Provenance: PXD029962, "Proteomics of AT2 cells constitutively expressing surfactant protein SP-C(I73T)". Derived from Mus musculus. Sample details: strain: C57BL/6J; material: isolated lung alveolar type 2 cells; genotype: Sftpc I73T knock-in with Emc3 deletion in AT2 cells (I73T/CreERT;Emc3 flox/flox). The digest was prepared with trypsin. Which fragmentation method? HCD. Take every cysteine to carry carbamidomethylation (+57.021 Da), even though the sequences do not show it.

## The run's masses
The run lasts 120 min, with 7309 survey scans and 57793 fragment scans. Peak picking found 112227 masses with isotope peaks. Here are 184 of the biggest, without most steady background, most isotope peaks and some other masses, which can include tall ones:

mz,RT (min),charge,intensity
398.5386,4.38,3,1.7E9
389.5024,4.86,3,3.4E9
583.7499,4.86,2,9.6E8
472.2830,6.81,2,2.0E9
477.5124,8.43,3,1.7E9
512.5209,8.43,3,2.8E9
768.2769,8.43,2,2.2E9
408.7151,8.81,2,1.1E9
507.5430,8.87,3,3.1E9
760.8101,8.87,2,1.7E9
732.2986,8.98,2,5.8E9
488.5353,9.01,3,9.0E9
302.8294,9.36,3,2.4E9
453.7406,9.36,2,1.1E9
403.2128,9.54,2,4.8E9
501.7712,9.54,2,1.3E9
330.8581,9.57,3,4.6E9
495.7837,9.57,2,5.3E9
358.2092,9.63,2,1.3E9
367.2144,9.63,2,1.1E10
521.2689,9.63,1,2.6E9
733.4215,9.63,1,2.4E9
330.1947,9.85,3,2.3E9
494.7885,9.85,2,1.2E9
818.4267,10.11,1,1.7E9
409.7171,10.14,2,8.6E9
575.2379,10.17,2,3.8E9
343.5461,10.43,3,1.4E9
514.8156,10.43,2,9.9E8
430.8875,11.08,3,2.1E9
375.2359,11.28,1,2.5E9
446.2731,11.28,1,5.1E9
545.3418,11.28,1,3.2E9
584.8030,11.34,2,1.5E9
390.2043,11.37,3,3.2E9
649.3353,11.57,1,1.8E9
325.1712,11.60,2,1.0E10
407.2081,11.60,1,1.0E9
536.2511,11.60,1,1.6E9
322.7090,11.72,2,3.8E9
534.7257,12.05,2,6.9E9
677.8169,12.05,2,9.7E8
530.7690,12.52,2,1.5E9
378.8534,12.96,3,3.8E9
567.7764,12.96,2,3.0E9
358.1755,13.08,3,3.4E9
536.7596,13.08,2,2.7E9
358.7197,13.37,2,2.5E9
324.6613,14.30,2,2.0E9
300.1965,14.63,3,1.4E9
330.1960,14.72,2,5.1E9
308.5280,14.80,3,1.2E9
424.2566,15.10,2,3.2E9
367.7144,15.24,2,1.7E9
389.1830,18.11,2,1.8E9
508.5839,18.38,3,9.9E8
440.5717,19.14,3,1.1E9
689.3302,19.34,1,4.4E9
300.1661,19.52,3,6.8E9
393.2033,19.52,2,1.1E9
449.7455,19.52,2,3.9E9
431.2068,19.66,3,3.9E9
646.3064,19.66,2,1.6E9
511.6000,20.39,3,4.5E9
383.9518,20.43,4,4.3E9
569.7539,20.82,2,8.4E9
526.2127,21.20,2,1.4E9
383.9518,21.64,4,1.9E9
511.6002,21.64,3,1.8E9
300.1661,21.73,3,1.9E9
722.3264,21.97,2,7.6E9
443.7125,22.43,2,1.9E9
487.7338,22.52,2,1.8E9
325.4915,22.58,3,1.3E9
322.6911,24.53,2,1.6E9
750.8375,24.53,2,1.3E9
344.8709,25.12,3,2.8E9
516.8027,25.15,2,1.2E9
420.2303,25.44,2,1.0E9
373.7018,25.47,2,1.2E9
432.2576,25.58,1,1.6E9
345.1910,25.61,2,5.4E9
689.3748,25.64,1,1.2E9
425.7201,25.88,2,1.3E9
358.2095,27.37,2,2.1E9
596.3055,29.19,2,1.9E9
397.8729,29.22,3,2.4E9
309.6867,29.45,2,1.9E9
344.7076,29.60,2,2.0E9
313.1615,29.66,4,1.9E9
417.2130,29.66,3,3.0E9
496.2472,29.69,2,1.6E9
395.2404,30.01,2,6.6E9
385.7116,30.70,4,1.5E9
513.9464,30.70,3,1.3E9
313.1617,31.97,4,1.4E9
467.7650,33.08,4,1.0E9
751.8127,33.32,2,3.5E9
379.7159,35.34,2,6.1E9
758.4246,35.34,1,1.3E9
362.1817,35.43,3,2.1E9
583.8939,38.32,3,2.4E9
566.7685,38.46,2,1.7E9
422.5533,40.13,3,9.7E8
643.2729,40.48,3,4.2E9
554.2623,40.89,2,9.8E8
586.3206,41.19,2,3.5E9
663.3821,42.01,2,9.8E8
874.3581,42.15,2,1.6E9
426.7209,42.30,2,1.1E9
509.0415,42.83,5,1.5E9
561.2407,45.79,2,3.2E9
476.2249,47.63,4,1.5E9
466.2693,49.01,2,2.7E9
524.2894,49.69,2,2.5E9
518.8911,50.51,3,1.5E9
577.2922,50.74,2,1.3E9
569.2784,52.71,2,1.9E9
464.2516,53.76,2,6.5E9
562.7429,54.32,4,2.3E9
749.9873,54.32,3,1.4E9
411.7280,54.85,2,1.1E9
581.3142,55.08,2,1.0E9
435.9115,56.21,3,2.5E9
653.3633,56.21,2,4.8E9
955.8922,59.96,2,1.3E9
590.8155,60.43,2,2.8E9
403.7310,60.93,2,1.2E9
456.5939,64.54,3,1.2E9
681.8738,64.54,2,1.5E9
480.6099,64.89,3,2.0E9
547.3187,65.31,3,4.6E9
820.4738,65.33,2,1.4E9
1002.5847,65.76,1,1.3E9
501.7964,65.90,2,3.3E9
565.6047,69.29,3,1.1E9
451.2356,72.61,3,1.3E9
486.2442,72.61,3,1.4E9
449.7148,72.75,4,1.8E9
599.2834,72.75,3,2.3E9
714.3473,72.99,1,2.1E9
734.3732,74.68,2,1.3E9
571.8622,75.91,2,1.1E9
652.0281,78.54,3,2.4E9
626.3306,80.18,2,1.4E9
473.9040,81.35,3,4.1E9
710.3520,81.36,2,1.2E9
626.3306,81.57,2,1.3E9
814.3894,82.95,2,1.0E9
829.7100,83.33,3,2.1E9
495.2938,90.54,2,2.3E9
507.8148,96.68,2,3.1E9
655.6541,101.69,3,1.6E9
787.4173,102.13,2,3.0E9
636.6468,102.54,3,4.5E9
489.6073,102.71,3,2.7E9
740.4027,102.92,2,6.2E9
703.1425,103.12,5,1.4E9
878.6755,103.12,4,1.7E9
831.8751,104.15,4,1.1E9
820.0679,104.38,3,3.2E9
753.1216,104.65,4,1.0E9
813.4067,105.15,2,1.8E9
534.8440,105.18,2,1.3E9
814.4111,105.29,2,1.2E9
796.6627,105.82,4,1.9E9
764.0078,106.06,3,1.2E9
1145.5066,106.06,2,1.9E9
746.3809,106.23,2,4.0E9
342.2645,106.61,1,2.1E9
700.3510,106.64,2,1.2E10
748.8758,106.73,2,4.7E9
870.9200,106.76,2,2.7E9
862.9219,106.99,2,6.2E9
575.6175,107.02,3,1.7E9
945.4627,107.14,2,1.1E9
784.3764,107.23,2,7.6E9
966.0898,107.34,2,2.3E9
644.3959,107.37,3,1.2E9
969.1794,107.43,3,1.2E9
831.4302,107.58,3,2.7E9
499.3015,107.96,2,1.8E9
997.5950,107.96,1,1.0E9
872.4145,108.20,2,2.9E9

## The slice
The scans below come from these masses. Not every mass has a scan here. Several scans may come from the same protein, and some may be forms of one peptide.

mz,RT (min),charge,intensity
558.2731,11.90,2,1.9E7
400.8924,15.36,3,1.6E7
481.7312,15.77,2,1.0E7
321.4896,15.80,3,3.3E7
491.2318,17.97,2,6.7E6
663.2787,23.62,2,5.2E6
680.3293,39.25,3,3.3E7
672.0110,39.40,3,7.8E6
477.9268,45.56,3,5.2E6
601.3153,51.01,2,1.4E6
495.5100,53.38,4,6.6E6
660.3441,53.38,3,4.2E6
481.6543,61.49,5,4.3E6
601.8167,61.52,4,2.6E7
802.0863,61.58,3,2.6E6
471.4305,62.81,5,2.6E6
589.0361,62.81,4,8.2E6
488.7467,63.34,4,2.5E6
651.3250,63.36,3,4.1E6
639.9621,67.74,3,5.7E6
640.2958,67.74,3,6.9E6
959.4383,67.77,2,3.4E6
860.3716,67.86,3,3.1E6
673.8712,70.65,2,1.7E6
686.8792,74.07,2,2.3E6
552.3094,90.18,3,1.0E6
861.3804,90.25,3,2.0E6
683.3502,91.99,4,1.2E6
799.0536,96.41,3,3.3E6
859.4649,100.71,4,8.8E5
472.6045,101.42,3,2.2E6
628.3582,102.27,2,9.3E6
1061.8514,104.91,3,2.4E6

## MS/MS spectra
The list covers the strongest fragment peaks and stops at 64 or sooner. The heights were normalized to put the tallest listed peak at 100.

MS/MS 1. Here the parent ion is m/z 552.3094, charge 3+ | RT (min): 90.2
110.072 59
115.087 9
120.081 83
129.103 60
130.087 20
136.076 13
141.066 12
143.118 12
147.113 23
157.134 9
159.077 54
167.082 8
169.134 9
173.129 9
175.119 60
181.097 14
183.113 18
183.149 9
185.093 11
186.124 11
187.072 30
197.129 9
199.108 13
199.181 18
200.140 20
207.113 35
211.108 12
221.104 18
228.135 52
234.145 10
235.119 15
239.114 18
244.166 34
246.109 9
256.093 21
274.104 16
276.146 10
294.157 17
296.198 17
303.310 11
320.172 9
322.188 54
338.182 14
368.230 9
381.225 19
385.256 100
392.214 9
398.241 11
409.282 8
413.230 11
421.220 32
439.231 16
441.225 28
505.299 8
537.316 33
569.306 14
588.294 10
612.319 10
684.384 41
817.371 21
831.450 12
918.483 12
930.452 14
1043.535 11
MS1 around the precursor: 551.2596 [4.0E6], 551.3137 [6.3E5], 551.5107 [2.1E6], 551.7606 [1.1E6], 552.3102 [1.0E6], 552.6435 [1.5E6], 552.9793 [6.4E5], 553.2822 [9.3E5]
Rank 1: not identified

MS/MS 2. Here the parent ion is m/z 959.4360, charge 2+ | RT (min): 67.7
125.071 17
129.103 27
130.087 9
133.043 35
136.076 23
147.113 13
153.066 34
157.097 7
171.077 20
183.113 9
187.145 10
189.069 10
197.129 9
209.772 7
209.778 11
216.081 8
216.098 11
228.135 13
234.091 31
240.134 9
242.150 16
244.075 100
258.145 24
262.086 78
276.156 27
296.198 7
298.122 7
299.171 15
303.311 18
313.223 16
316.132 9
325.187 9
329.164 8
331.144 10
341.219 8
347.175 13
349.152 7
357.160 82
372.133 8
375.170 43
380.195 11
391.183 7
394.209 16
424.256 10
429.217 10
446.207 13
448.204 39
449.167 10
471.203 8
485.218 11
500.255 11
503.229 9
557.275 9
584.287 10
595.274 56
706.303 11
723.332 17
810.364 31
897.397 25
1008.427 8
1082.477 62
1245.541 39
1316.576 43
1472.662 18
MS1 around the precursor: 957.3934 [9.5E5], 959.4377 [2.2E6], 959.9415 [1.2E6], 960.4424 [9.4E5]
Rank 1: CTIAGVAYGQSSQFGDEK
Confidence: 99%
Peak assignments:
- 244.075: b2-H2O
- 357.160: b3-H2O
- 262.086: b2
- 1082.477: y10
- 595.274: y5
- 1316.576: y12
- 375.170: b3
- 448.204: y4
- 1245.541: y11
- 133.043: a1
- 234.091: a2
- 810.364: y7
- 276.156: y2
- 129.103: y1-H2O
- 897.397: y8
- 258.145: y2-H2O
- 136.076: imm(Y)
- 1472.662: y14
- 723.332: y6
- 242.150: IAG internal
- 299.171: AGVA internal
- 147.113: y1
- 347.175: a3
- 228.135: AGV internal
- 446.207: b4
- 706.303: y6-NH3
- 216.098: QS internal
- 485.218: b5-H2O
- 449.167: FGDE internal
- 584.287: b6-H2O
- 130.087: y1-NH3
- 503.229: b5
- 341.219: IAGV internal
- 1008.427: y9-NH3
- 349.152: YGQ internal
- 391.183: y3
- 157.097: GV internal

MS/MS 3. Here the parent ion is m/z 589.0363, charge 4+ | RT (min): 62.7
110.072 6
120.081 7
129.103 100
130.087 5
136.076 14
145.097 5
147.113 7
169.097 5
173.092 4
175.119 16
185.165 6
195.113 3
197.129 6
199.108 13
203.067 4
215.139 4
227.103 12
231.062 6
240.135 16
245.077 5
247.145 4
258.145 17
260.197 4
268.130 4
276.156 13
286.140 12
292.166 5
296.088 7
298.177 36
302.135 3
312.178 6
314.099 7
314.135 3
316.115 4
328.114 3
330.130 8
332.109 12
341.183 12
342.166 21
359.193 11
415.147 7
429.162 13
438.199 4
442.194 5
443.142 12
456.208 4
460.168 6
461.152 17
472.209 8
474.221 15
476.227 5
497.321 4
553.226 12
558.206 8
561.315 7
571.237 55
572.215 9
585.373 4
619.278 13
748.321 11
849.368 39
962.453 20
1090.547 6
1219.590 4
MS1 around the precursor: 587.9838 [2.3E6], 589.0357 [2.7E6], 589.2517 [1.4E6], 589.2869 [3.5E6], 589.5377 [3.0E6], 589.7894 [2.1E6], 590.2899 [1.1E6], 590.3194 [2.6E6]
Rank 1: YKPESDELTAEKITEFCHR
Confidence: 99%
Peak assignments:
- 849.368: b7
- 962.453: b8
- 461.152: ESDE internal
- 175.119: y1
- 136.076: imm(Y)
- 619.278: y4
- 429.162: PESD internal
- 332.109: ESD internal
- 748.321: y5
- 558.206: PESDE internal
- 472.209: y3
- 314.099: ESD-H2O internal
- 120.081: imm(F)
- 110.072: imm(H)
- 1090.547: y8
- 312.178: y2
- 292.166: b2
- 1219.590: y9
- 314.135: PES internal
- 195.113: b3^2
- 302.135: TAE internal

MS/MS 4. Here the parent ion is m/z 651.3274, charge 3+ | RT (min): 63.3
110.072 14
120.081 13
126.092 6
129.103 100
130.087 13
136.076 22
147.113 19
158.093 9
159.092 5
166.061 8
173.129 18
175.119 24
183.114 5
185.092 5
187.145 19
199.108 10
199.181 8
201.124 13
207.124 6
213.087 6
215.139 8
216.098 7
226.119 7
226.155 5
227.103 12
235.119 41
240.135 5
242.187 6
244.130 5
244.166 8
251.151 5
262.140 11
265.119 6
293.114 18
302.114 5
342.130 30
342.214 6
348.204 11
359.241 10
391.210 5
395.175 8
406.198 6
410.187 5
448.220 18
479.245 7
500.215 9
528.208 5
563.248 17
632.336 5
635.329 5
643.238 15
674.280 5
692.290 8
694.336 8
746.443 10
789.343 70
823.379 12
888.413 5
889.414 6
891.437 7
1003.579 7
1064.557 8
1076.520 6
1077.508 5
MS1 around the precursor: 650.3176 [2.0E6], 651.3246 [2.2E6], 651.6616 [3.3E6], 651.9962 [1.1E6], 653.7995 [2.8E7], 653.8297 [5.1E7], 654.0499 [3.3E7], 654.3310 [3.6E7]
Rank 1: IKPHLMSQEVPEDWDK
Confidence: 99%
Peak assignments:
- 129.103: y1-H2O
- 789.343: y6
- 342.130: PED internal
- 147.113: y1
- 448.220: y3
- 563.248: y4
- 643.238: PEDWD internal
- 110.072: imm(H)
- 130.087: y1-NH3
- 262.140: y2
- 348.204: PHL internal
- 395.175: y6^2
- 1064.557: b9
- 694.336: PHLMSQ internal
- 692.290: y5
- 216.098: y3-NH3^2
- 479.245: PHLM internal
- 242.187: b2
- 528.208: PEDW internal
- 159.092: imm(W)
- 674.280: y5-H2O
- 888.413: y7
- 244.130: y2-H2O

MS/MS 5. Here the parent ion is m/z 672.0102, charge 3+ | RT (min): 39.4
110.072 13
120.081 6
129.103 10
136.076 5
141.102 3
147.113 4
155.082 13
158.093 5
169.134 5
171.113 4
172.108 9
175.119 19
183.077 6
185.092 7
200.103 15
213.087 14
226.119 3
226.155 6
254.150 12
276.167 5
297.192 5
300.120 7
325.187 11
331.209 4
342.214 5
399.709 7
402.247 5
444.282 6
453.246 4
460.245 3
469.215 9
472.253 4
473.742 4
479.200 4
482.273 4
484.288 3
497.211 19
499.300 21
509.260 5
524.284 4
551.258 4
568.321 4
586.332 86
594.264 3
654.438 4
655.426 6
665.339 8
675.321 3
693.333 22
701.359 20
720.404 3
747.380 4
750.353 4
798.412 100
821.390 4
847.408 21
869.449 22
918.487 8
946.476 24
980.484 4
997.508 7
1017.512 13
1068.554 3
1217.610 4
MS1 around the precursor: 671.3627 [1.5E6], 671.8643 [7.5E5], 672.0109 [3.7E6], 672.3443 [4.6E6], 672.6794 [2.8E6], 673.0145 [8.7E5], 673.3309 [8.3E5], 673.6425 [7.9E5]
Rank 1: GSGTGHPVPGVAQAPDSPAGVR
Confidence: 99%
Peak assignments:
- 798.412: y8
- 586.332: y6
- 946.476: b11
- 869.449: y9
- 693.333: b8
- 499.300: y5
- 847.408: b10
- 701.359: y7
- 497.211: b6
- 175.119: y1
- 200.103: AQ internal
- 213.087: PD internal
- 155.082: PG internal
- 1017.512: b12
- 110.072: imm(H)
- 254.150: VPG internal
- 325.187: PGVA internal
- 469.215: a6
- 172.108: AQ-CO internal
- 918.487: a11
- 665.339: a8
- 185.092: SP internal
- 399.709: y8^2
- 300.120: PDS internal
- 997.508: y10
- 402.247: y4
- 158.093: y1-NH3
- 509.260: b12^2
- 980.484: y10-NH3
- 482.273: y5-NH3
- 479.200: b6-H2O
- 524.284: PGVAQA internal
- 453.246: PGVAQ internal
- 473.742: b11^2
- 331.209: y3
- 568.321: y6-H2O
- 171.113: VA internal
- 675.321: b8-H2O
- 594.264: b7
- 1068.554: y11
- 226.119: PAG internal

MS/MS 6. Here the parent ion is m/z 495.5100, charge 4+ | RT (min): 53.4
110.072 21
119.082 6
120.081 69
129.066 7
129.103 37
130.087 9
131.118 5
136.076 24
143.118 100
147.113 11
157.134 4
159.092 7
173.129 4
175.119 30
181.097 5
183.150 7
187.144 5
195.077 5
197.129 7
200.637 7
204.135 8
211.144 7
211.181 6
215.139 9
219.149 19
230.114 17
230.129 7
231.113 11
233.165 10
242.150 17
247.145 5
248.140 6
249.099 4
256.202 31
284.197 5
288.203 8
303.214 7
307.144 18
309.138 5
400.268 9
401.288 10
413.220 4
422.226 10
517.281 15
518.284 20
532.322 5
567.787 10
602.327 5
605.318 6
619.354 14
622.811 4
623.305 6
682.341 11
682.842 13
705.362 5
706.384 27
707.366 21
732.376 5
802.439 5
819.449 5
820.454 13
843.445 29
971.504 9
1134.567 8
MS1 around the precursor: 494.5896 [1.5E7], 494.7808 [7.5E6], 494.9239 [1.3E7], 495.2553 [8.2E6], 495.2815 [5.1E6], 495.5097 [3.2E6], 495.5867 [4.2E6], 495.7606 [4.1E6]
Rank 1: GAIQFVTQYQHSSTQKR
Confidence: 99%
Peak assignments:
- 120.081: imm(F)
- 175.119: y1
- 843.445: y7
- 706.384: y6
- 136.076: imm(Y)
- 110.072: imm(H)
- 242.150: b3
- 517.281: b5
- 619.354: y5
- 682.842: y11^2 13C
- 682.341: y11^2
- 422.226: y7^2
- 567.787: y9^2
- 971.504: y8
- 1134.567: y9
- 303.214: y2
- 129.066: b2
- 623.305: y10-NH3^2
- 602.327: y5-NH3
- 532.322: y4
- 622.811: y10-H2O^2
- 413.220: y7-H2O^2

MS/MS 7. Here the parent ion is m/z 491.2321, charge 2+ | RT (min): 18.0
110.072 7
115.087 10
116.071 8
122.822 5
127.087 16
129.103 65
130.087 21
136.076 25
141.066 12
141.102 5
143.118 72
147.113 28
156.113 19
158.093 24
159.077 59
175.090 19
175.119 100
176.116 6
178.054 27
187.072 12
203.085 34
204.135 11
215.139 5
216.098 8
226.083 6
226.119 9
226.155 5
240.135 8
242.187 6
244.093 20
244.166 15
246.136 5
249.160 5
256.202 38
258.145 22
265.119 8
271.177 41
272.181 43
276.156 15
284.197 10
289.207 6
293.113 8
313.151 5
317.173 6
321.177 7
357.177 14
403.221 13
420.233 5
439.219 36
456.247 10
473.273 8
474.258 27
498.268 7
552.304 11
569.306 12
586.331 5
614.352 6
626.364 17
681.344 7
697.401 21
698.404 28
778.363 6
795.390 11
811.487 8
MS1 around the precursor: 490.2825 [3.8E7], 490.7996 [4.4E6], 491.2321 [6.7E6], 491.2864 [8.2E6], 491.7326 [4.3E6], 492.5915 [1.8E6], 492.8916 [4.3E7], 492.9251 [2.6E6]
Rank 1: DANEIYEK
Confidence: 99%
Peak assignments:
- 129.103: y1-H2O
- 159.077: a2
- 439.219: y3
- 147.113: y1
- 136.076: imm(Y)
- 258.145: y2-H2O
- 130.087: y1-NH3
- 276.156: y2
- 357.177: NEI internal
- 187.072: b2
- 552.304: y4
- 795.390: y6
- 681.344: y5
- 778.363: y6-NH3

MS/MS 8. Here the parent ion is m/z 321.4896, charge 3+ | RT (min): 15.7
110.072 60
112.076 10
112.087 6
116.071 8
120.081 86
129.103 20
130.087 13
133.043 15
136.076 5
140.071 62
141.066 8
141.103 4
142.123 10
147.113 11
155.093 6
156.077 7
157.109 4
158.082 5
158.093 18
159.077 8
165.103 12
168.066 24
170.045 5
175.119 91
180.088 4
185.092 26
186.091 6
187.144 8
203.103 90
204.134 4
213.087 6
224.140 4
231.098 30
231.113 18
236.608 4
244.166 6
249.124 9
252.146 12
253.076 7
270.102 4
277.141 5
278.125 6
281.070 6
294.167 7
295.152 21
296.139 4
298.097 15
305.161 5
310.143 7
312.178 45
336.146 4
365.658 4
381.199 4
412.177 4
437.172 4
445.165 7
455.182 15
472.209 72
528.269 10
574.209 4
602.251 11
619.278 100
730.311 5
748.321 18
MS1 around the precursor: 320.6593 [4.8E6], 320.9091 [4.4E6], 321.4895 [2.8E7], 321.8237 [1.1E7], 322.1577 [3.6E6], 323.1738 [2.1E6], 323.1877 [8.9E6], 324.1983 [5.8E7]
Relative to scan 3, this peptide measures about 1390.67 Da lighter. Shared peaks include scan 3's y1, y2, y3, y4 and y5.
Rank 1: ITEFCHR
Confidence: 99%
Peak assignments:
- 619.278: y4
- 175.119: y1
- 203.103: TE-CO internal
- 120.081: imm(F)
- 472.209: y3
- 110.072: imm(H)
- 312.178: y2
- 231.098: TE internal
- 295.152: y2-NH3
- 158.093: y1-NH3
- 748.321: y5
- 298.097: CH internal
- 455.182: y3-NH3
- 133.043: imm(C(cam))
- 602.251: y4-NH3
- 187.144: a2
- 294.167: y2-H2O
- 445.165: FCH internal
- 310.143: y4^2
- 213.087: TE-H2O internal
- 112.087: imm(R-NH3)
- 730.311: y5-H2O
- 574.209: EFCH internal
- 157.109: y1-H2O
- 236.608: y3^2
- 365.658: y5-H2O^2
- 270.102: CH-CO internal

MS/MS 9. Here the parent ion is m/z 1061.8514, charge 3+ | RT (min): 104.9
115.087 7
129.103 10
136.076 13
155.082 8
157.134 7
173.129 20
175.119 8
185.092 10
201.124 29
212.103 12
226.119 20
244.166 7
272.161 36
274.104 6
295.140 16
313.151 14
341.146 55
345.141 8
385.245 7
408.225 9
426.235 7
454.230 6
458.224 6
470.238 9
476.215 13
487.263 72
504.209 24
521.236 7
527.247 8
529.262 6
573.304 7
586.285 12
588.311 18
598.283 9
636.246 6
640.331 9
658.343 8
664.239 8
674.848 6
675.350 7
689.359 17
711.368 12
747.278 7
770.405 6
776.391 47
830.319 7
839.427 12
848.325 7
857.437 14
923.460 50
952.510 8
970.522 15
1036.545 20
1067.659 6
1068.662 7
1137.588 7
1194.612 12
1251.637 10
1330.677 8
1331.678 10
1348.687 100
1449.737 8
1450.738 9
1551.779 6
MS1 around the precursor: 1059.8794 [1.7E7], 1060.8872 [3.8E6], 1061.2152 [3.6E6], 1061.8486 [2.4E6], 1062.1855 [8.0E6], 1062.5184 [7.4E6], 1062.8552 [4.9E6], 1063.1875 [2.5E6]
Rank 1: TVAISDAAQLPQDYCTTPGGTLFSTTPGGTR
Confidence: 99%
Peak assignments:
- 1348.687: y14
- 487.263: y5
- 341.146: PQD internal
- 923.460: y9
- 776.391: y8
- 272.161: b3
- 201.124: b2
- 504.209: PQDY internal
- 226.119: PQ internal
- 1036.545: y10
- 173.129: a2
- 588.311: y6
- 689.359: y7
- 970.522: b10
- 857.437: b9
- 313.151: TPGG internal
- 136.076: imm(Y)
- 839.427: b9-H2O
- 1194.612: y12
- 212.103: PGG internal
- 711.368: b8-H2O
- 1331.678: y14-H2O 13C
- 1251.637: y13
- 640.331: b7-H2O
- 1450.738: y15 13C
- 470.238: y5-NH3
- 175.119: y1
- 1449.737: y15
- 1330.677: y14-H2O
- 345.141: SDAA internal
- 155.082: PG internal
- 664.239: PQDYC internal
- 952.510: b10-H2O
- 658.343: b7
- 1137.588: y11
- 385.245: b4
- 426.235: PGGTL internal
- 244.166: a3
- 573.304: PGGTLF internal
- 675.350: y14^2 13C
- 454.230: LPQD internal
- 274.104: SDA internal
- 674.848: y14^2

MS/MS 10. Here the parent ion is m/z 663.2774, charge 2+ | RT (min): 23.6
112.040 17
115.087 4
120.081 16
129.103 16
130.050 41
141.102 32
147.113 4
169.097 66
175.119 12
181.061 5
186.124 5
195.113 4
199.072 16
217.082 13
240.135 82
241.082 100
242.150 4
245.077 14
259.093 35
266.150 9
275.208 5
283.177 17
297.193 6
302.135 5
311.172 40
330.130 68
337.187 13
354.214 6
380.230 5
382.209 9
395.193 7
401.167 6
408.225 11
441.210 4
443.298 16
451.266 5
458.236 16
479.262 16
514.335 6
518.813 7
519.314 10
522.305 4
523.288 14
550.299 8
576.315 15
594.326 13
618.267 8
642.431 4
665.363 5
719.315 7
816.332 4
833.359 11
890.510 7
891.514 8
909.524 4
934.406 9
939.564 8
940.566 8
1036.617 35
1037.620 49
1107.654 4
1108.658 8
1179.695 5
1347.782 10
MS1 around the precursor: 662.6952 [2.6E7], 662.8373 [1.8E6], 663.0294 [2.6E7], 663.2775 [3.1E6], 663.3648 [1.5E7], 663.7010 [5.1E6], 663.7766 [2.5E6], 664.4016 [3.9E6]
Rank 1: DEFTNTCPADR
Confidence: 90%
Peak assignments:
- 120.081: imm(F)
- 458.236: y4
- 245.077: b2
- 217.082: a2
- 175.119: y1
- 833.359: y7
- 934.406: y8
- 618.267: y5
- 719.315: y6
- 816.332: y7-NH3
- 441.210: y4-NH3

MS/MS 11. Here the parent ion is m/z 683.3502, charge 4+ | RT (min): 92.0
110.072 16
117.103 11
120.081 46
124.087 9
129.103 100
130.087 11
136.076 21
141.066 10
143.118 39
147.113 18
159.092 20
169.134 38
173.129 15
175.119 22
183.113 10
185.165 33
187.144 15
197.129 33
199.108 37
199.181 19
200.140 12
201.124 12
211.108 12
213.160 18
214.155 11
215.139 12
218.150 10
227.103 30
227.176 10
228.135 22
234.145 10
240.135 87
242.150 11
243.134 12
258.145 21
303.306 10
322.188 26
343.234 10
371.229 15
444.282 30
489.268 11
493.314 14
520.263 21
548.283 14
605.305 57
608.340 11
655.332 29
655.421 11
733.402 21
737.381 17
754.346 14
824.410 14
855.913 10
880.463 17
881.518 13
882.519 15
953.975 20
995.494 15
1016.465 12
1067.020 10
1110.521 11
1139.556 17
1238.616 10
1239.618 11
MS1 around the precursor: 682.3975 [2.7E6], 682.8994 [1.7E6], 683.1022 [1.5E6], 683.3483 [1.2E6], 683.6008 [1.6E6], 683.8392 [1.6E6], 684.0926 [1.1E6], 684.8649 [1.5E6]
Rank 1: GTVIVQPEPVLN[Deamidated]EDKDDFKGPEFR
Confidence: 85%
Peak assignments:
- 240.135: b3-H2O
- 605.305: y5
- 120.081: imm(F)
- 322.188: y2
- 175.119: y1
- 733.402: y6
- 258.145: b3
- 880.463: y7
- 371.229: b4
- 995.494: y8
- 548.283: y4
- 1239.618: y10 13C
- 1110.521: y9
- 855.913: y14^2
- 141.066: b2-H2O
- 1067.020: y18^2
- 343.234: a4
- 1238.616: y10

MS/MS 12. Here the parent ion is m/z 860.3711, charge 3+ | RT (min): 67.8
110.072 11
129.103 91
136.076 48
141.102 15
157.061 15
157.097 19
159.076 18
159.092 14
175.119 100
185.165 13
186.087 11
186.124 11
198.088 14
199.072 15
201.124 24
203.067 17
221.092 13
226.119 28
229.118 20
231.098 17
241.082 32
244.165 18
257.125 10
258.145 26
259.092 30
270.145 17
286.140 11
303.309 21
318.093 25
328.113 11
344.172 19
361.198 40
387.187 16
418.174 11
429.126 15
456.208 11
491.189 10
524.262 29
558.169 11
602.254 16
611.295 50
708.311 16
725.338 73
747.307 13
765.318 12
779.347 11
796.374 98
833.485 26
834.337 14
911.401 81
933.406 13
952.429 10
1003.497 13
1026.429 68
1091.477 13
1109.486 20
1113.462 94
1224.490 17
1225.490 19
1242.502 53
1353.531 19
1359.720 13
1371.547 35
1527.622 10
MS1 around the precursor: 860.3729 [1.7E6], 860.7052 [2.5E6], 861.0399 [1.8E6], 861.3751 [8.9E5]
Rank 1: YGSGSGQQSVTGVEESDDANSYWR
Confidence: 99%
Peak assignments:
- 175.119: y1
- 796.374: y6
- 1113.462: y9
- 129.103: GV-CO internal
- 911.401: y7
- 725.338: y5
- 1026.429: y8
- 1242.502: y10
- 611.295: y4
- 136.076: imm(Y)
- 361.198: y2
- 1371.547: y11
- 241.082: EE-H2O internal
- 259.092: EE internal
- 524.262: y3
- 258.145: VTG internal
- 318.093: SDD internal
- 201.124: VT internal
- 1109.486: b12
- 229.118: VE internal
- 1225.490: y10-H2O 13C
- 344.172: y2-NH3
- 1353.531: y11-H2O
- 157.097: GV internal
- 159.076: TG internal
- 203.067: SD internal
- 231.098: EE-CO internal
- 1224.490: y10-H2O
- 708.311: y5-NH3
- 387.187: TGVE internal
- 159.092: imm(W)
- 834.337: b9-H2O
- 1091.477: b12-H2O
- 221.092: b2
- 933.406: b10-H2O
- 747.307: b8-H2O
- 765.318: b8
- 186.087: GQ internal
- 779.347: y6-NH3
- 456.208: y7^2
- 286.140: GVE internal
- 257.125: QQ internal
- 491.189: b6-H2O

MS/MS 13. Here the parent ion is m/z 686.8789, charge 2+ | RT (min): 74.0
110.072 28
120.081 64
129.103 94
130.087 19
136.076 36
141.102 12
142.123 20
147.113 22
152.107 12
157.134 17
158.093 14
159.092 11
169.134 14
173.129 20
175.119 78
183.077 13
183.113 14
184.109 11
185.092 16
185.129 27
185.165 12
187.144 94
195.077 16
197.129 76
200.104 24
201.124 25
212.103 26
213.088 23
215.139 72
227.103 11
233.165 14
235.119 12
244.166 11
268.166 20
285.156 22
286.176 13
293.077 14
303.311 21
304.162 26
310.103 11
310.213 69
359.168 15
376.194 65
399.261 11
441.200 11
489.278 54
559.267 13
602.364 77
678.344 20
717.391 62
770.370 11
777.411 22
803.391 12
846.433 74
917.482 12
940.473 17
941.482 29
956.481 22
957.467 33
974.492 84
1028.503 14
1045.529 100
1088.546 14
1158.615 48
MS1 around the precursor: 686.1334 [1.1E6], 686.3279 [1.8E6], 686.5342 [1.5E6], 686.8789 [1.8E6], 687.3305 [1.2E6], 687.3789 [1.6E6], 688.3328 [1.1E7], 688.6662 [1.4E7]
Rank 1: LTLAQEDLISNR
Confidence: 99%
Peak assignments:
- 1045.529: y9
- 187.144: a2
- 974.492: y8
- 175.119: y1
- 602.364: y5
- 197.129: b2-H2O
- 846.433: y7
- 215.139: b2
- 310.213: b3-H2O
- 376.194: y3
- 717.391: y6
- 489.278: y4
- 1158.615: y10
- 957.467: y8-NH3
- 185.129: LA internal
- 201.124: IS internal
- 200.104: AQ internal
- 956.481: y8-H2O
- 268.166: TLA-H2O internal
- 173.129: IS-CO internal
- 157.134: LA-CO internal
- 359.168: y3-NH3
- 158.093: y1-NH3
- 183.113: IS-H2O internal
- 1028.503: y9-NH3
- 286.176: TLA internal
- 399.261: b4

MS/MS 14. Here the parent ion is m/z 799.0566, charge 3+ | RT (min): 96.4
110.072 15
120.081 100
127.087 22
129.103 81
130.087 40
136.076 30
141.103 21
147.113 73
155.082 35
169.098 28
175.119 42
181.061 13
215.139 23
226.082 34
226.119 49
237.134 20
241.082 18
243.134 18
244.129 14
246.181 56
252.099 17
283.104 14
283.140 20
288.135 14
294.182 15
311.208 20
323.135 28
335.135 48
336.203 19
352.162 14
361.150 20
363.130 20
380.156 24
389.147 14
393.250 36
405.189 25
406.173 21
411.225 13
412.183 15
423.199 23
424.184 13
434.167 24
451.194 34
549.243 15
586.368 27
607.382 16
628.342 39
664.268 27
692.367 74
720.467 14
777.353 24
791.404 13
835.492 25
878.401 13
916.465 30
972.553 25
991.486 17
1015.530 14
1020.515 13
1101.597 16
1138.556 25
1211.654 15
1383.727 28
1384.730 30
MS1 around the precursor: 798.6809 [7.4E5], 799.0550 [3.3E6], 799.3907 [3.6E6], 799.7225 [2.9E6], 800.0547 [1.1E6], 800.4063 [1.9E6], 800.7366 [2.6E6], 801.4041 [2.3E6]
Rank 1: ENGPALEEGDPGQEHDITLFVK
Confidence: 90%
Peak assignments:
- 120.081: imm(F)
- 129.103: y1-H2O
- 692.367: y12^2
- 147.113: y1
- 246.181: y2
- 226.119: GPA internal
- 130.087: y1-NH3
- 393.250: y3
- 451.194: b5-H2O
- 226.082: b2-H2O
- 1384.730: y12 13C
- 1383.727: y12
- 664.268: PGQEHD internal
- 835.492: y7
- 972.553: y8
- 380.156: b4-H2O
- 283.140: PGQ internal
- 1101.597: y9
- 607.382: y5
- 1211.654: y10-H2O
- 412.183: PGQE internal
- 110.072: imm(H)
- 549.243: PGQEH internal
- 283.104: b3-H2O
- 720.467: y6
- 411.225: PALE internal

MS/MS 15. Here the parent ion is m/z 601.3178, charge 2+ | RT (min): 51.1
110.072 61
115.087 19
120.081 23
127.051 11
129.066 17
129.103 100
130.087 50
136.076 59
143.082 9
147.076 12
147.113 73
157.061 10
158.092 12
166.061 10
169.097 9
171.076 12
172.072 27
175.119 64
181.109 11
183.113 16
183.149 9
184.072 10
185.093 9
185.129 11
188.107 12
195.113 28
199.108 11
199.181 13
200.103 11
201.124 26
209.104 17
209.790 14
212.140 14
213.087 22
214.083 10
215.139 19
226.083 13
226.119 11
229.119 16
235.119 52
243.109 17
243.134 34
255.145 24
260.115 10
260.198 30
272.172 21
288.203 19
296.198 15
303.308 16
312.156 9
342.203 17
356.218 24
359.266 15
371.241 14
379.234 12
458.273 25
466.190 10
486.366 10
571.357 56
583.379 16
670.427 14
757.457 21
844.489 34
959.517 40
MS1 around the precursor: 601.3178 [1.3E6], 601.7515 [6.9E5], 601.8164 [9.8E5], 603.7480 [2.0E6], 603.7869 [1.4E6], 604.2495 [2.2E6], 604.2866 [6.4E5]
Rank 1: NGADSSVLSVPR
Confidence: 90%
Peak assignments:
- 175.119: y1
- 571.357: y5
- 959.517: y9
- 844.489: y8
- 172.072: b2
- 458.273: y4
- 255.145: y2-NH3
- 757.457: y7
- 272.172: y2
- 243.109: b3
- 670.427: y6
- 371.241: y3
- 226.083: b3-NH3
- 379.234: y7^2
- 158.092: y1-NH3

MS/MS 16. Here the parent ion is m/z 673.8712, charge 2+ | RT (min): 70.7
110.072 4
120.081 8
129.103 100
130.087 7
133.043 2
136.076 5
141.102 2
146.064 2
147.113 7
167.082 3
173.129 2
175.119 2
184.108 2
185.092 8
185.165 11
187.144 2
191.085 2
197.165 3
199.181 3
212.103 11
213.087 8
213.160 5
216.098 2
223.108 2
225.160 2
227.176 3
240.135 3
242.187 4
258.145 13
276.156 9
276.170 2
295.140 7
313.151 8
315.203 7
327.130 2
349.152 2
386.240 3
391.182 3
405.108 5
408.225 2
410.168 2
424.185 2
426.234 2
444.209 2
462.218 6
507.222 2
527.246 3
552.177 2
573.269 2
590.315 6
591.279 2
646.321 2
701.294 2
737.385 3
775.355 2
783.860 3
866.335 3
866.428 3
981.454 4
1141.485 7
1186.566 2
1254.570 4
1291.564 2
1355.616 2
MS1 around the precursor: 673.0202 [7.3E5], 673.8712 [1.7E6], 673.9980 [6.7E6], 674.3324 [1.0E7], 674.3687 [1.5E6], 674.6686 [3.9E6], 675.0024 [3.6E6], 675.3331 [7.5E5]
Rank 1: VIATDLANYAPAK
Confidence: 90%
Peak assignments:
- 129.103: y1-H2O
- 185.165: a2
- 315.203: y3
- 147.113: y1
- 130.087: y1-NH3
- 136.076: imm(Y)
- 213.160: b2
- 386.240: y4
- 646.321: y6-NH3

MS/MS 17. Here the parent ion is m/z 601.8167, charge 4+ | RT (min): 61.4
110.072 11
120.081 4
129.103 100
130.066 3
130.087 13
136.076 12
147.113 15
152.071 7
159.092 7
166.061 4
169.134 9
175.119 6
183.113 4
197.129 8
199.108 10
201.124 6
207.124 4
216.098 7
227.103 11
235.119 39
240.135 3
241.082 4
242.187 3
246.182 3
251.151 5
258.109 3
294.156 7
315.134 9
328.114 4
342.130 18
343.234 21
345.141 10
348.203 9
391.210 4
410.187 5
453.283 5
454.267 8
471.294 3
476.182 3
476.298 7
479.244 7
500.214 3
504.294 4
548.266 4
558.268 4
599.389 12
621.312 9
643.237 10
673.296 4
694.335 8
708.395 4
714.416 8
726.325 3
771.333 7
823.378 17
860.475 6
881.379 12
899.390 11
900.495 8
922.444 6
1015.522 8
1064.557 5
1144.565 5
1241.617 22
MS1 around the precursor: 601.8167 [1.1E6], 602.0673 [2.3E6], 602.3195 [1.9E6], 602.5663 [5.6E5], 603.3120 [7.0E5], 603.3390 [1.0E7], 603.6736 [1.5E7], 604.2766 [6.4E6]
Relative to scan 4, the neutral mass is about 452.28 Da heavier. Recurring here: scan 4's b2, b9 and y1. Shifted by that mass: that scan's y2 to 714.416 (y6 here), y3 to 900.495 (y7 here), y4 to 1015.522 (y8 here), y5 to 1144.565 (y9 here), y6 to 1241.617 (y10 here).
Rank 1: IKPHLMSQEVPEDWDKQPVK
Confidence: 99%
Peak assignments:
- 129.103: y1-H2O
- 1241.617: y10
- 343.234: y3
- 342.130: PED internal
- 147.113: y1
- 130.087: y1-NH3
- 599.389: y5
- 110.072: imm(H)
- 345.141: SQE internal
- 643.237: PEDWD internal
- 348.203: PHL internal
- 621.312: y10^2
- 714.416: y6
- 454.267: y4-NH3
- 694.335: PHLMSQ internal
- 1015.522: y8
- 900.495: y7
- 771.333: PEDWDK internal
- 476.298: b4
- 159.092: imm(W)
- 479.244: PHLM internal
- 1144.565: y9
- 453.283: y4-H2O
- 1064.557: b9
- 558.268: WDKQ internal
- 246.182: y2
- 471.294: y4
- 476.182: MSQE internal
- 242.187: b2

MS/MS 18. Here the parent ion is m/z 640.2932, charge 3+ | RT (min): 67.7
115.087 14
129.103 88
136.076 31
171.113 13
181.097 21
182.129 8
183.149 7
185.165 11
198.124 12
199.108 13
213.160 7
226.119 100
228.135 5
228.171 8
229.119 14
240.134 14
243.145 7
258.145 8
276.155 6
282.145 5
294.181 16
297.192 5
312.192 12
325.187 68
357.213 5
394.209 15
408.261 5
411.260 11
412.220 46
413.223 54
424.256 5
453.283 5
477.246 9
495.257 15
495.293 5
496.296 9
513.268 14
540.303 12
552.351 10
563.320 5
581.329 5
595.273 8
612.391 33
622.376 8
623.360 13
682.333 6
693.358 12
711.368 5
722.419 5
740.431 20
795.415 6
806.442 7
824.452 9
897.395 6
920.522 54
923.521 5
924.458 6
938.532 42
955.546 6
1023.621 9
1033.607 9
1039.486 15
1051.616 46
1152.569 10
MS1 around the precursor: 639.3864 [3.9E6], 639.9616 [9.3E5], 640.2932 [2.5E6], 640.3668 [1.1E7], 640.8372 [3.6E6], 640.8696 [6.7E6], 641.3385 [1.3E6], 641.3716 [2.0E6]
Rank 1: CTIAGVAYGQSSQFGDEK as its M+1 isotope
Confidence: 45%
Lower-ranked matches: CTIAGVAYGQ[Deamidated]SSQFGDEK [5%]
Peak assignments (top candidate):
- 129.103: y1-H2O
- 136.076: imm(Y)
- 258.145: y2-H2O
- 595.273: y5
- 276.155: y2
- 897.395: y8

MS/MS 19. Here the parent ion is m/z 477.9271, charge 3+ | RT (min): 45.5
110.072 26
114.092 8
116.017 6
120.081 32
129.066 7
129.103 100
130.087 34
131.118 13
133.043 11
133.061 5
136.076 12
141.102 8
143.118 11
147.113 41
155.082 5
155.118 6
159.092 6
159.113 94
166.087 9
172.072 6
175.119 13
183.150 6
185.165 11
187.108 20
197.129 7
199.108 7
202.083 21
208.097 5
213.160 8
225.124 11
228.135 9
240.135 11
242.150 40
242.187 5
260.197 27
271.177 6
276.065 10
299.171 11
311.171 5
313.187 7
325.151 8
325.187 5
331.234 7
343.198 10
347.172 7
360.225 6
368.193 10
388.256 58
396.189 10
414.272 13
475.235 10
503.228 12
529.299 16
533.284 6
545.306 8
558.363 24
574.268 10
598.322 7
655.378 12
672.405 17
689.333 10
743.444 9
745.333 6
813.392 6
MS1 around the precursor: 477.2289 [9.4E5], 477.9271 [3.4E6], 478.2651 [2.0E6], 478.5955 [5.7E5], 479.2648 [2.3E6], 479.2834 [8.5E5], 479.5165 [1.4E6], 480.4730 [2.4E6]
Rank 1: SVKVDCANGIGALK
Confidence: 99%
Peak assignments:
- 129.103: y1-H2O
- 159.113: a2
- 388.256: y4
- 147.113: y1
- 242.150: IGA internal
- 130.087: y1-NH3
- 260.197: y2
- 558.363: y6
- 187.108: b2
- 672.405: y7
- 529.299: b5
- 414.272: b4
- 503.228: KVDC internal
- 655.378: y7-NH3
- 133.043: imm(C(cam))
- 299.171: GIGA internal
- 689.333: b6
- 343.198: KVD internal
- 228.135: GIG internal
- 743.444: y8
- 331.234: y3
- 242.187: y2-H2O

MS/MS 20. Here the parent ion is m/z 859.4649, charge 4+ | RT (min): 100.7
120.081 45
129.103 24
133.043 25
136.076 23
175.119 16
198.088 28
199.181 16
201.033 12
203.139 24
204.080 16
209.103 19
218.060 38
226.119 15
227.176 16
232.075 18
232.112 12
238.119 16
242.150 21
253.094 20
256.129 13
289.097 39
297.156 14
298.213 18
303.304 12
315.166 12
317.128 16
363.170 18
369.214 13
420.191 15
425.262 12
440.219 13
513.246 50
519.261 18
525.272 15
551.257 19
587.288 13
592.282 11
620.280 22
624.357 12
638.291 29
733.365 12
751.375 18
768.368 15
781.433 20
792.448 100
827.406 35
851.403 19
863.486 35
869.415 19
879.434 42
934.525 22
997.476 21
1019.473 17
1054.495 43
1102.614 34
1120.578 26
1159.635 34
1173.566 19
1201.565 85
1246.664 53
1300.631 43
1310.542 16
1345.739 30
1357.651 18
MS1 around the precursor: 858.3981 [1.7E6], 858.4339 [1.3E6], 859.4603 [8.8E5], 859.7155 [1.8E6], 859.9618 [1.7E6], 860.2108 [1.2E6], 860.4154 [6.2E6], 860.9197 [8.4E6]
Rank 1: AHSSPASLQLGAVSPGTLTASGVVSGPAAAPAAQHLR
Confidence: 90%
Peak assignments:
- 792.448: y7
- 1246.664: y13
- 879.434: b9
- 863.486: y8
- 1102.614: y11
- 1159.635: y12
- 1345.739: y14
- 638.291: b7
- 1120.578: b12
- 620.280: b7-H2O
- 934.525: y9
- 242.150: LGA internal
- 551.257: b6
- 209.103: b2
- 751.375: b8
- 238.119: SPA-H2O internal
- 175.119: y1
- 525.272: b11^2
- 226.119: GPA internal
- 297.156: GPAA internal
- 440.219: b9^2
- 256.129: SPA internal
- 369.214: PASL internal
- 425.262: y3
- 624.357: y5
- 315.166: GAVS internal
- 733.365: b8-H2O

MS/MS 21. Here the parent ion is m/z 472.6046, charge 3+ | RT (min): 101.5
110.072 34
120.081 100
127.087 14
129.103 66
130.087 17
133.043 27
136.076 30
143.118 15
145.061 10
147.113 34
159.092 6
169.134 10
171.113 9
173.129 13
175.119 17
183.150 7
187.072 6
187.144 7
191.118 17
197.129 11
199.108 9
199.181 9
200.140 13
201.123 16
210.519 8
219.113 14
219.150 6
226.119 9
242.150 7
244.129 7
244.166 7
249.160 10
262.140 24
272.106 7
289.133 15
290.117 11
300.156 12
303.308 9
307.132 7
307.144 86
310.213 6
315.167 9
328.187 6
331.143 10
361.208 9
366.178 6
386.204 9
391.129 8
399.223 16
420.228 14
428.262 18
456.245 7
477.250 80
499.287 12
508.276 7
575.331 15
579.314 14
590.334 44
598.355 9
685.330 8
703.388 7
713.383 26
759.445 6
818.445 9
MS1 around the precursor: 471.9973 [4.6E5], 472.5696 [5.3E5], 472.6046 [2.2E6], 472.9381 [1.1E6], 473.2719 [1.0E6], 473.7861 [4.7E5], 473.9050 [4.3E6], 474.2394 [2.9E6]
Rank 1: AKDALVDIIGICK
Confidence: 99%
Peak assignments:
- 307.144: y2
- 477.250: y4
- 129.103: y1-H2O
- 590.334: y5
- 147.113: y1
- 133.043: imm(C(cam))
- 713.383: b7
- 130.087: y1-NH3
- 399.223: DALV internal
- 289.133: y2-H2O
- 420.228: y3
- 200.140: b2
- 300.156: DAL internal
- 499.287: b5
- 290.117: y2-NH3
- 331.143: GIC internal
- 386.204: b4
- 598.355: b6
- 315.167: b3
- 818.445: y7
- 328.187: LVD internal

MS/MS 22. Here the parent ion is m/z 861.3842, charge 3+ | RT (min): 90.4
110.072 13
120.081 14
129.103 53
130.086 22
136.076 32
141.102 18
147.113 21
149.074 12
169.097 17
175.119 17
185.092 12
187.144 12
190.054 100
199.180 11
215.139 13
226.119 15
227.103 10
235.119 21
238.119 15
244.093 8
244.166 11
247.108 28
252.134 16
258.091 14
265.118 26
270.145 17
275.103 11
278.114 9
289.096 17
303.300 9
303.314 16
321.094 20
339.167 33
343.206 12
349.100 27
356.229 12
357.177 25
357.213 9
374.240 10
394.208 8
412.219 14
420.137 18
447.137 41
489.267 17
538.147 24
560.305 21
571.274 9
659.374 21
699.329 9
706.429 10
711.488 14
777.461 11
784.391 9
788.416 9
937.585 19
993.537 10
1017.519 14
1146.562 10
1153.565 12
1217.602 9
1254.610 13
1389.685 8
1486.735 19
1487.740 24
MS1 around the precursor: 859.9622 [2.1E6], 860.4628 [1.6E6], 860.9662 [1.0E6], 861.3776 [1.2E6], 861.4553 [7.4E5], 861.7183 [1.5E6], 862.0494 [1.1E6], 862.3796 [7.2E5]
Rank 1: [Acetyl]-M[Oxidation]MCGAPSATMPATAETQEVADQVK
Confidence: 85%
Lower-ranked matches: [Acetyl]-MM[Oxidation]CGAPSATMPATAETQEVADQVK [10%]
Peak assignments (top candidate):
- 190.054: b1
- 129.103: y1-H2O
- 339.167: QEV-H2O internal
- 349.100: MCG internal
- 357.177: QEV internal
- 1487.740: y14 13C
- 538.147: b4
- 130.086: y1-NH3
- 147.113: y1
- 659.374: y6
- 560.305: y5
- 321.094: b2
- 1486.735: y14
- 420.137: MCGA internal
- 289.096: CGA internal
- 489.267: y4
- 270.145: PAT internal
- 252.134: PAT-H2O internal
- 226.119: GAP internal
- 1017.519: y9
- 356.229: y3-H2O
- 1146.562: y10
- 374.240: y3
- 357.213: y3-NH3
- 788.416: y7
- 571.274: PATAET internal
- 1217.602: y11
- 1389.685: y13

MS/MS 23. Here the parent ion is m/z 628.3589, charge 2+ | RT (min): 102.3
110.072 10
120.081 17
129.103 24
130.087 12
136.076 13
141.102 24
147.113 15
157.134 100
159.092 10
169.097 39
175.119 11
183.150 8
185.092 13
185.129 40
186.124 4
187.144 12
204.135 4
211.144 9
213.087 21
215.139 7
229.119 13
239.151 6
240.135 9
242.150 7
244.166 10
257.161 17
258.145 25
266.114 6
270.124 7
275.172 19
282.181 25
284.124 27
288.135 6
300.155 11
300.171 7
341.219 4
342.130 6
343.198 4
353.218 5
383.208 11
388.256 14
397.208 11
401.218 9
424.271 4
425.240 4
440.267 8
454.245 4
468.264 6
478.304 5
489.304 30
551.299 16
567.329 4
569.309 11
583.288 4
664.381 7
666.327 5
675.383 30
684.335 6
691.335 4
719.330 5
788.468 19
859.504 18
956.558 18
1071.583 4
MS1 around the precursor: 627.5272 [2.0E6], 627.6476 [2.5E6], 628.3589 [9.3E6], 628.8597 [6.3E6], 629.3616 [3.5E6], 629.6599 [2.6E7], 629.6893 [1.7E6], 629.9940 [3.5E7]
Rank 1: ALDPALWTIQK
Confidence: 99%
Peak assignments:
- 157.134: a2
- 185.129: b2
- 169.097: PA internal
- 675.383: y5
- 489.304: y4
- 284.124: DPA internal
- 258.145: y2-NH3
- 282.181: PAL internal
- 129.103: y1-H2O
- 141.102: PA-CO internal
- 213.087: DP internal
- 275.172: y2
- 788.468: y6
- 859.504: y7
- 956.558: y8
- 257.161: y2-H2O
- 147.113: y1
- 388.256: y3
- 185.092: DP-CO internal
- 229.119: LD internal
- 130.087: y1-NH3
- 187.144: TI-CO internal
- 569.309: PALWT internal
- 397.208: b4
- 383.208: LWT-H2O internal
- 300.155: b3
- 159.092: imm(W)
- 401.218: LWT internal
- 242.150: IQ internal
- 270.124: WT-H2O internal
- 215.139: TI internal
- 300.171: LW internal
- 288.135: WT internal
- 468.264: PALW internal
- 1071.583: y9
- 343.198: TIQ internal

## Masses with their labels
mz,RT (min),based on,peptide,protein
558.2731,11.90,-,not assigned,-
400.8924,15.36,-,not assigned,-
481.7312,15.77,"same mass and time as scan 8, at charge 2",ITEFCHR,P4hb
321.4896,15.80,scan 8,ITEFCHR,P4hb
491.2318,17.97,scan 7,DANEIYEK,Clic6
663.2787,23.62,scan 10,DEFTNTCPADR,Clic6
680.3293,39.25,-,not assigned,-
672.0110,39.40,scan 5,GSGTGHPVPGVAQAPDSPAGVR,Sntb1
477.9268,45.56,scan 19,SVKVDCANGIGALK,Pgm3
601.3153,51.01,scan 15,NGADSSVLSVPR,Spint2
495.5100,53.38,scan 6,GAIQFVTQYQHSSTQKR,Sec23b
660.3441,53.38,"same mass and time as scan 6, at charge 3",GAIQFVTQYQHSSTQKR,Sec23b
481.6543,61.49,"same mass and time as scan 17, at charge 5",IKPHLMSQEVPEDWDKQPVK,P4hb
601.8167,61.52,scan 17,IKPHLMSQEVPEDWDKQPVK,P4hb
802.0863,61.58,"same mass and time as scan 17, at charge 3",IKPHLMSQEVPEDWDKQPVK,P4hb
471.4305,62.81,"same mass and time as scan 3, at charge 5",YKPESDELTAEKITEFCHR,P4hb
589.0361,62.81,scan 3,YKPESDELTAEKITEFCHR,P4hb
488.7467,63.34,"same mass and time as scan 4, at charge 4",IKPHLMSQEVPEDWDK,P4hb
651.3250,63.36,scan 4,IKPHLMSQEVPEDWDK,P4hb
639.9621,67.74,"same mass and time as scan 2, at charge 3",CTIAGVAYGQSSQFGDEK,Atp8a1 (or a close relative)
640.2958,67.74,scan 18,CTIAGVAYGQSSQFGDEK as its M+1 isotope (only a guess),"Atp8a1 (or a close relative), if the peptide is right"
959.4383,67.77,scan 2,CTIAGVAYGQSSQFGDEK,Atp8a1 (or a close relative)
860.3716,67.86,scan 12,YGSGSGQQSVTGVEESDDANSYWR,Sdf2l1
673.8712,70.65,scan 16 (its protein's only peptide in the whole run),VIATDLANYAPAK,Scfd2 (rests on one peptide)
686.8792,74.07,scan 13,LTLAQEDLISNR,Eea1
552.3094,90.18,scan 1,not assigned,-
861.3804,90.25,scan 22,[Acetyl]-M[Oxidation]MCGAPSATMPATAETQEVADQVK (site uncertain),Cstb
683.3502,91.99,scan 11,GTVIVQPEPVLN[Deamidated]EDKDDFKGPEFR,Atrx
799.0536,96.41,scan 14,ENGPALEEGDPGQEHDITLFVK,Clic6
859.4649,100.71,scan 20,AHSSPASLQLGAVSPGTLTASGVVSGPAAAPAAQHLR,Yap1
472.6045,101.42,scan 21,AKDALVDIIGICK,Rpa1
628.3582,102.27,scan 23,ALDPALWTIQK,Aoc3
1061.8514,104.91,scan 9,TVAISDAAQLPQDYCTTPGGTLFSTTPGGTR,Eif4ebp2

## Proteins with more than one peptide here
- Scans 3, 4, 8 and 17: 4 peptides of Protein disulfide-isomerase (P4hb, P09103). These scans cover residues 329-347 and 353-372 of its 509 residues.
- Scans 7, 10 and 14: 3 peptides of Chloride intracellular channel protein 6 (Clic6, Q8BHB9). These scans cover residues 347-368, 479-486 and 572-582 of its 596 residues.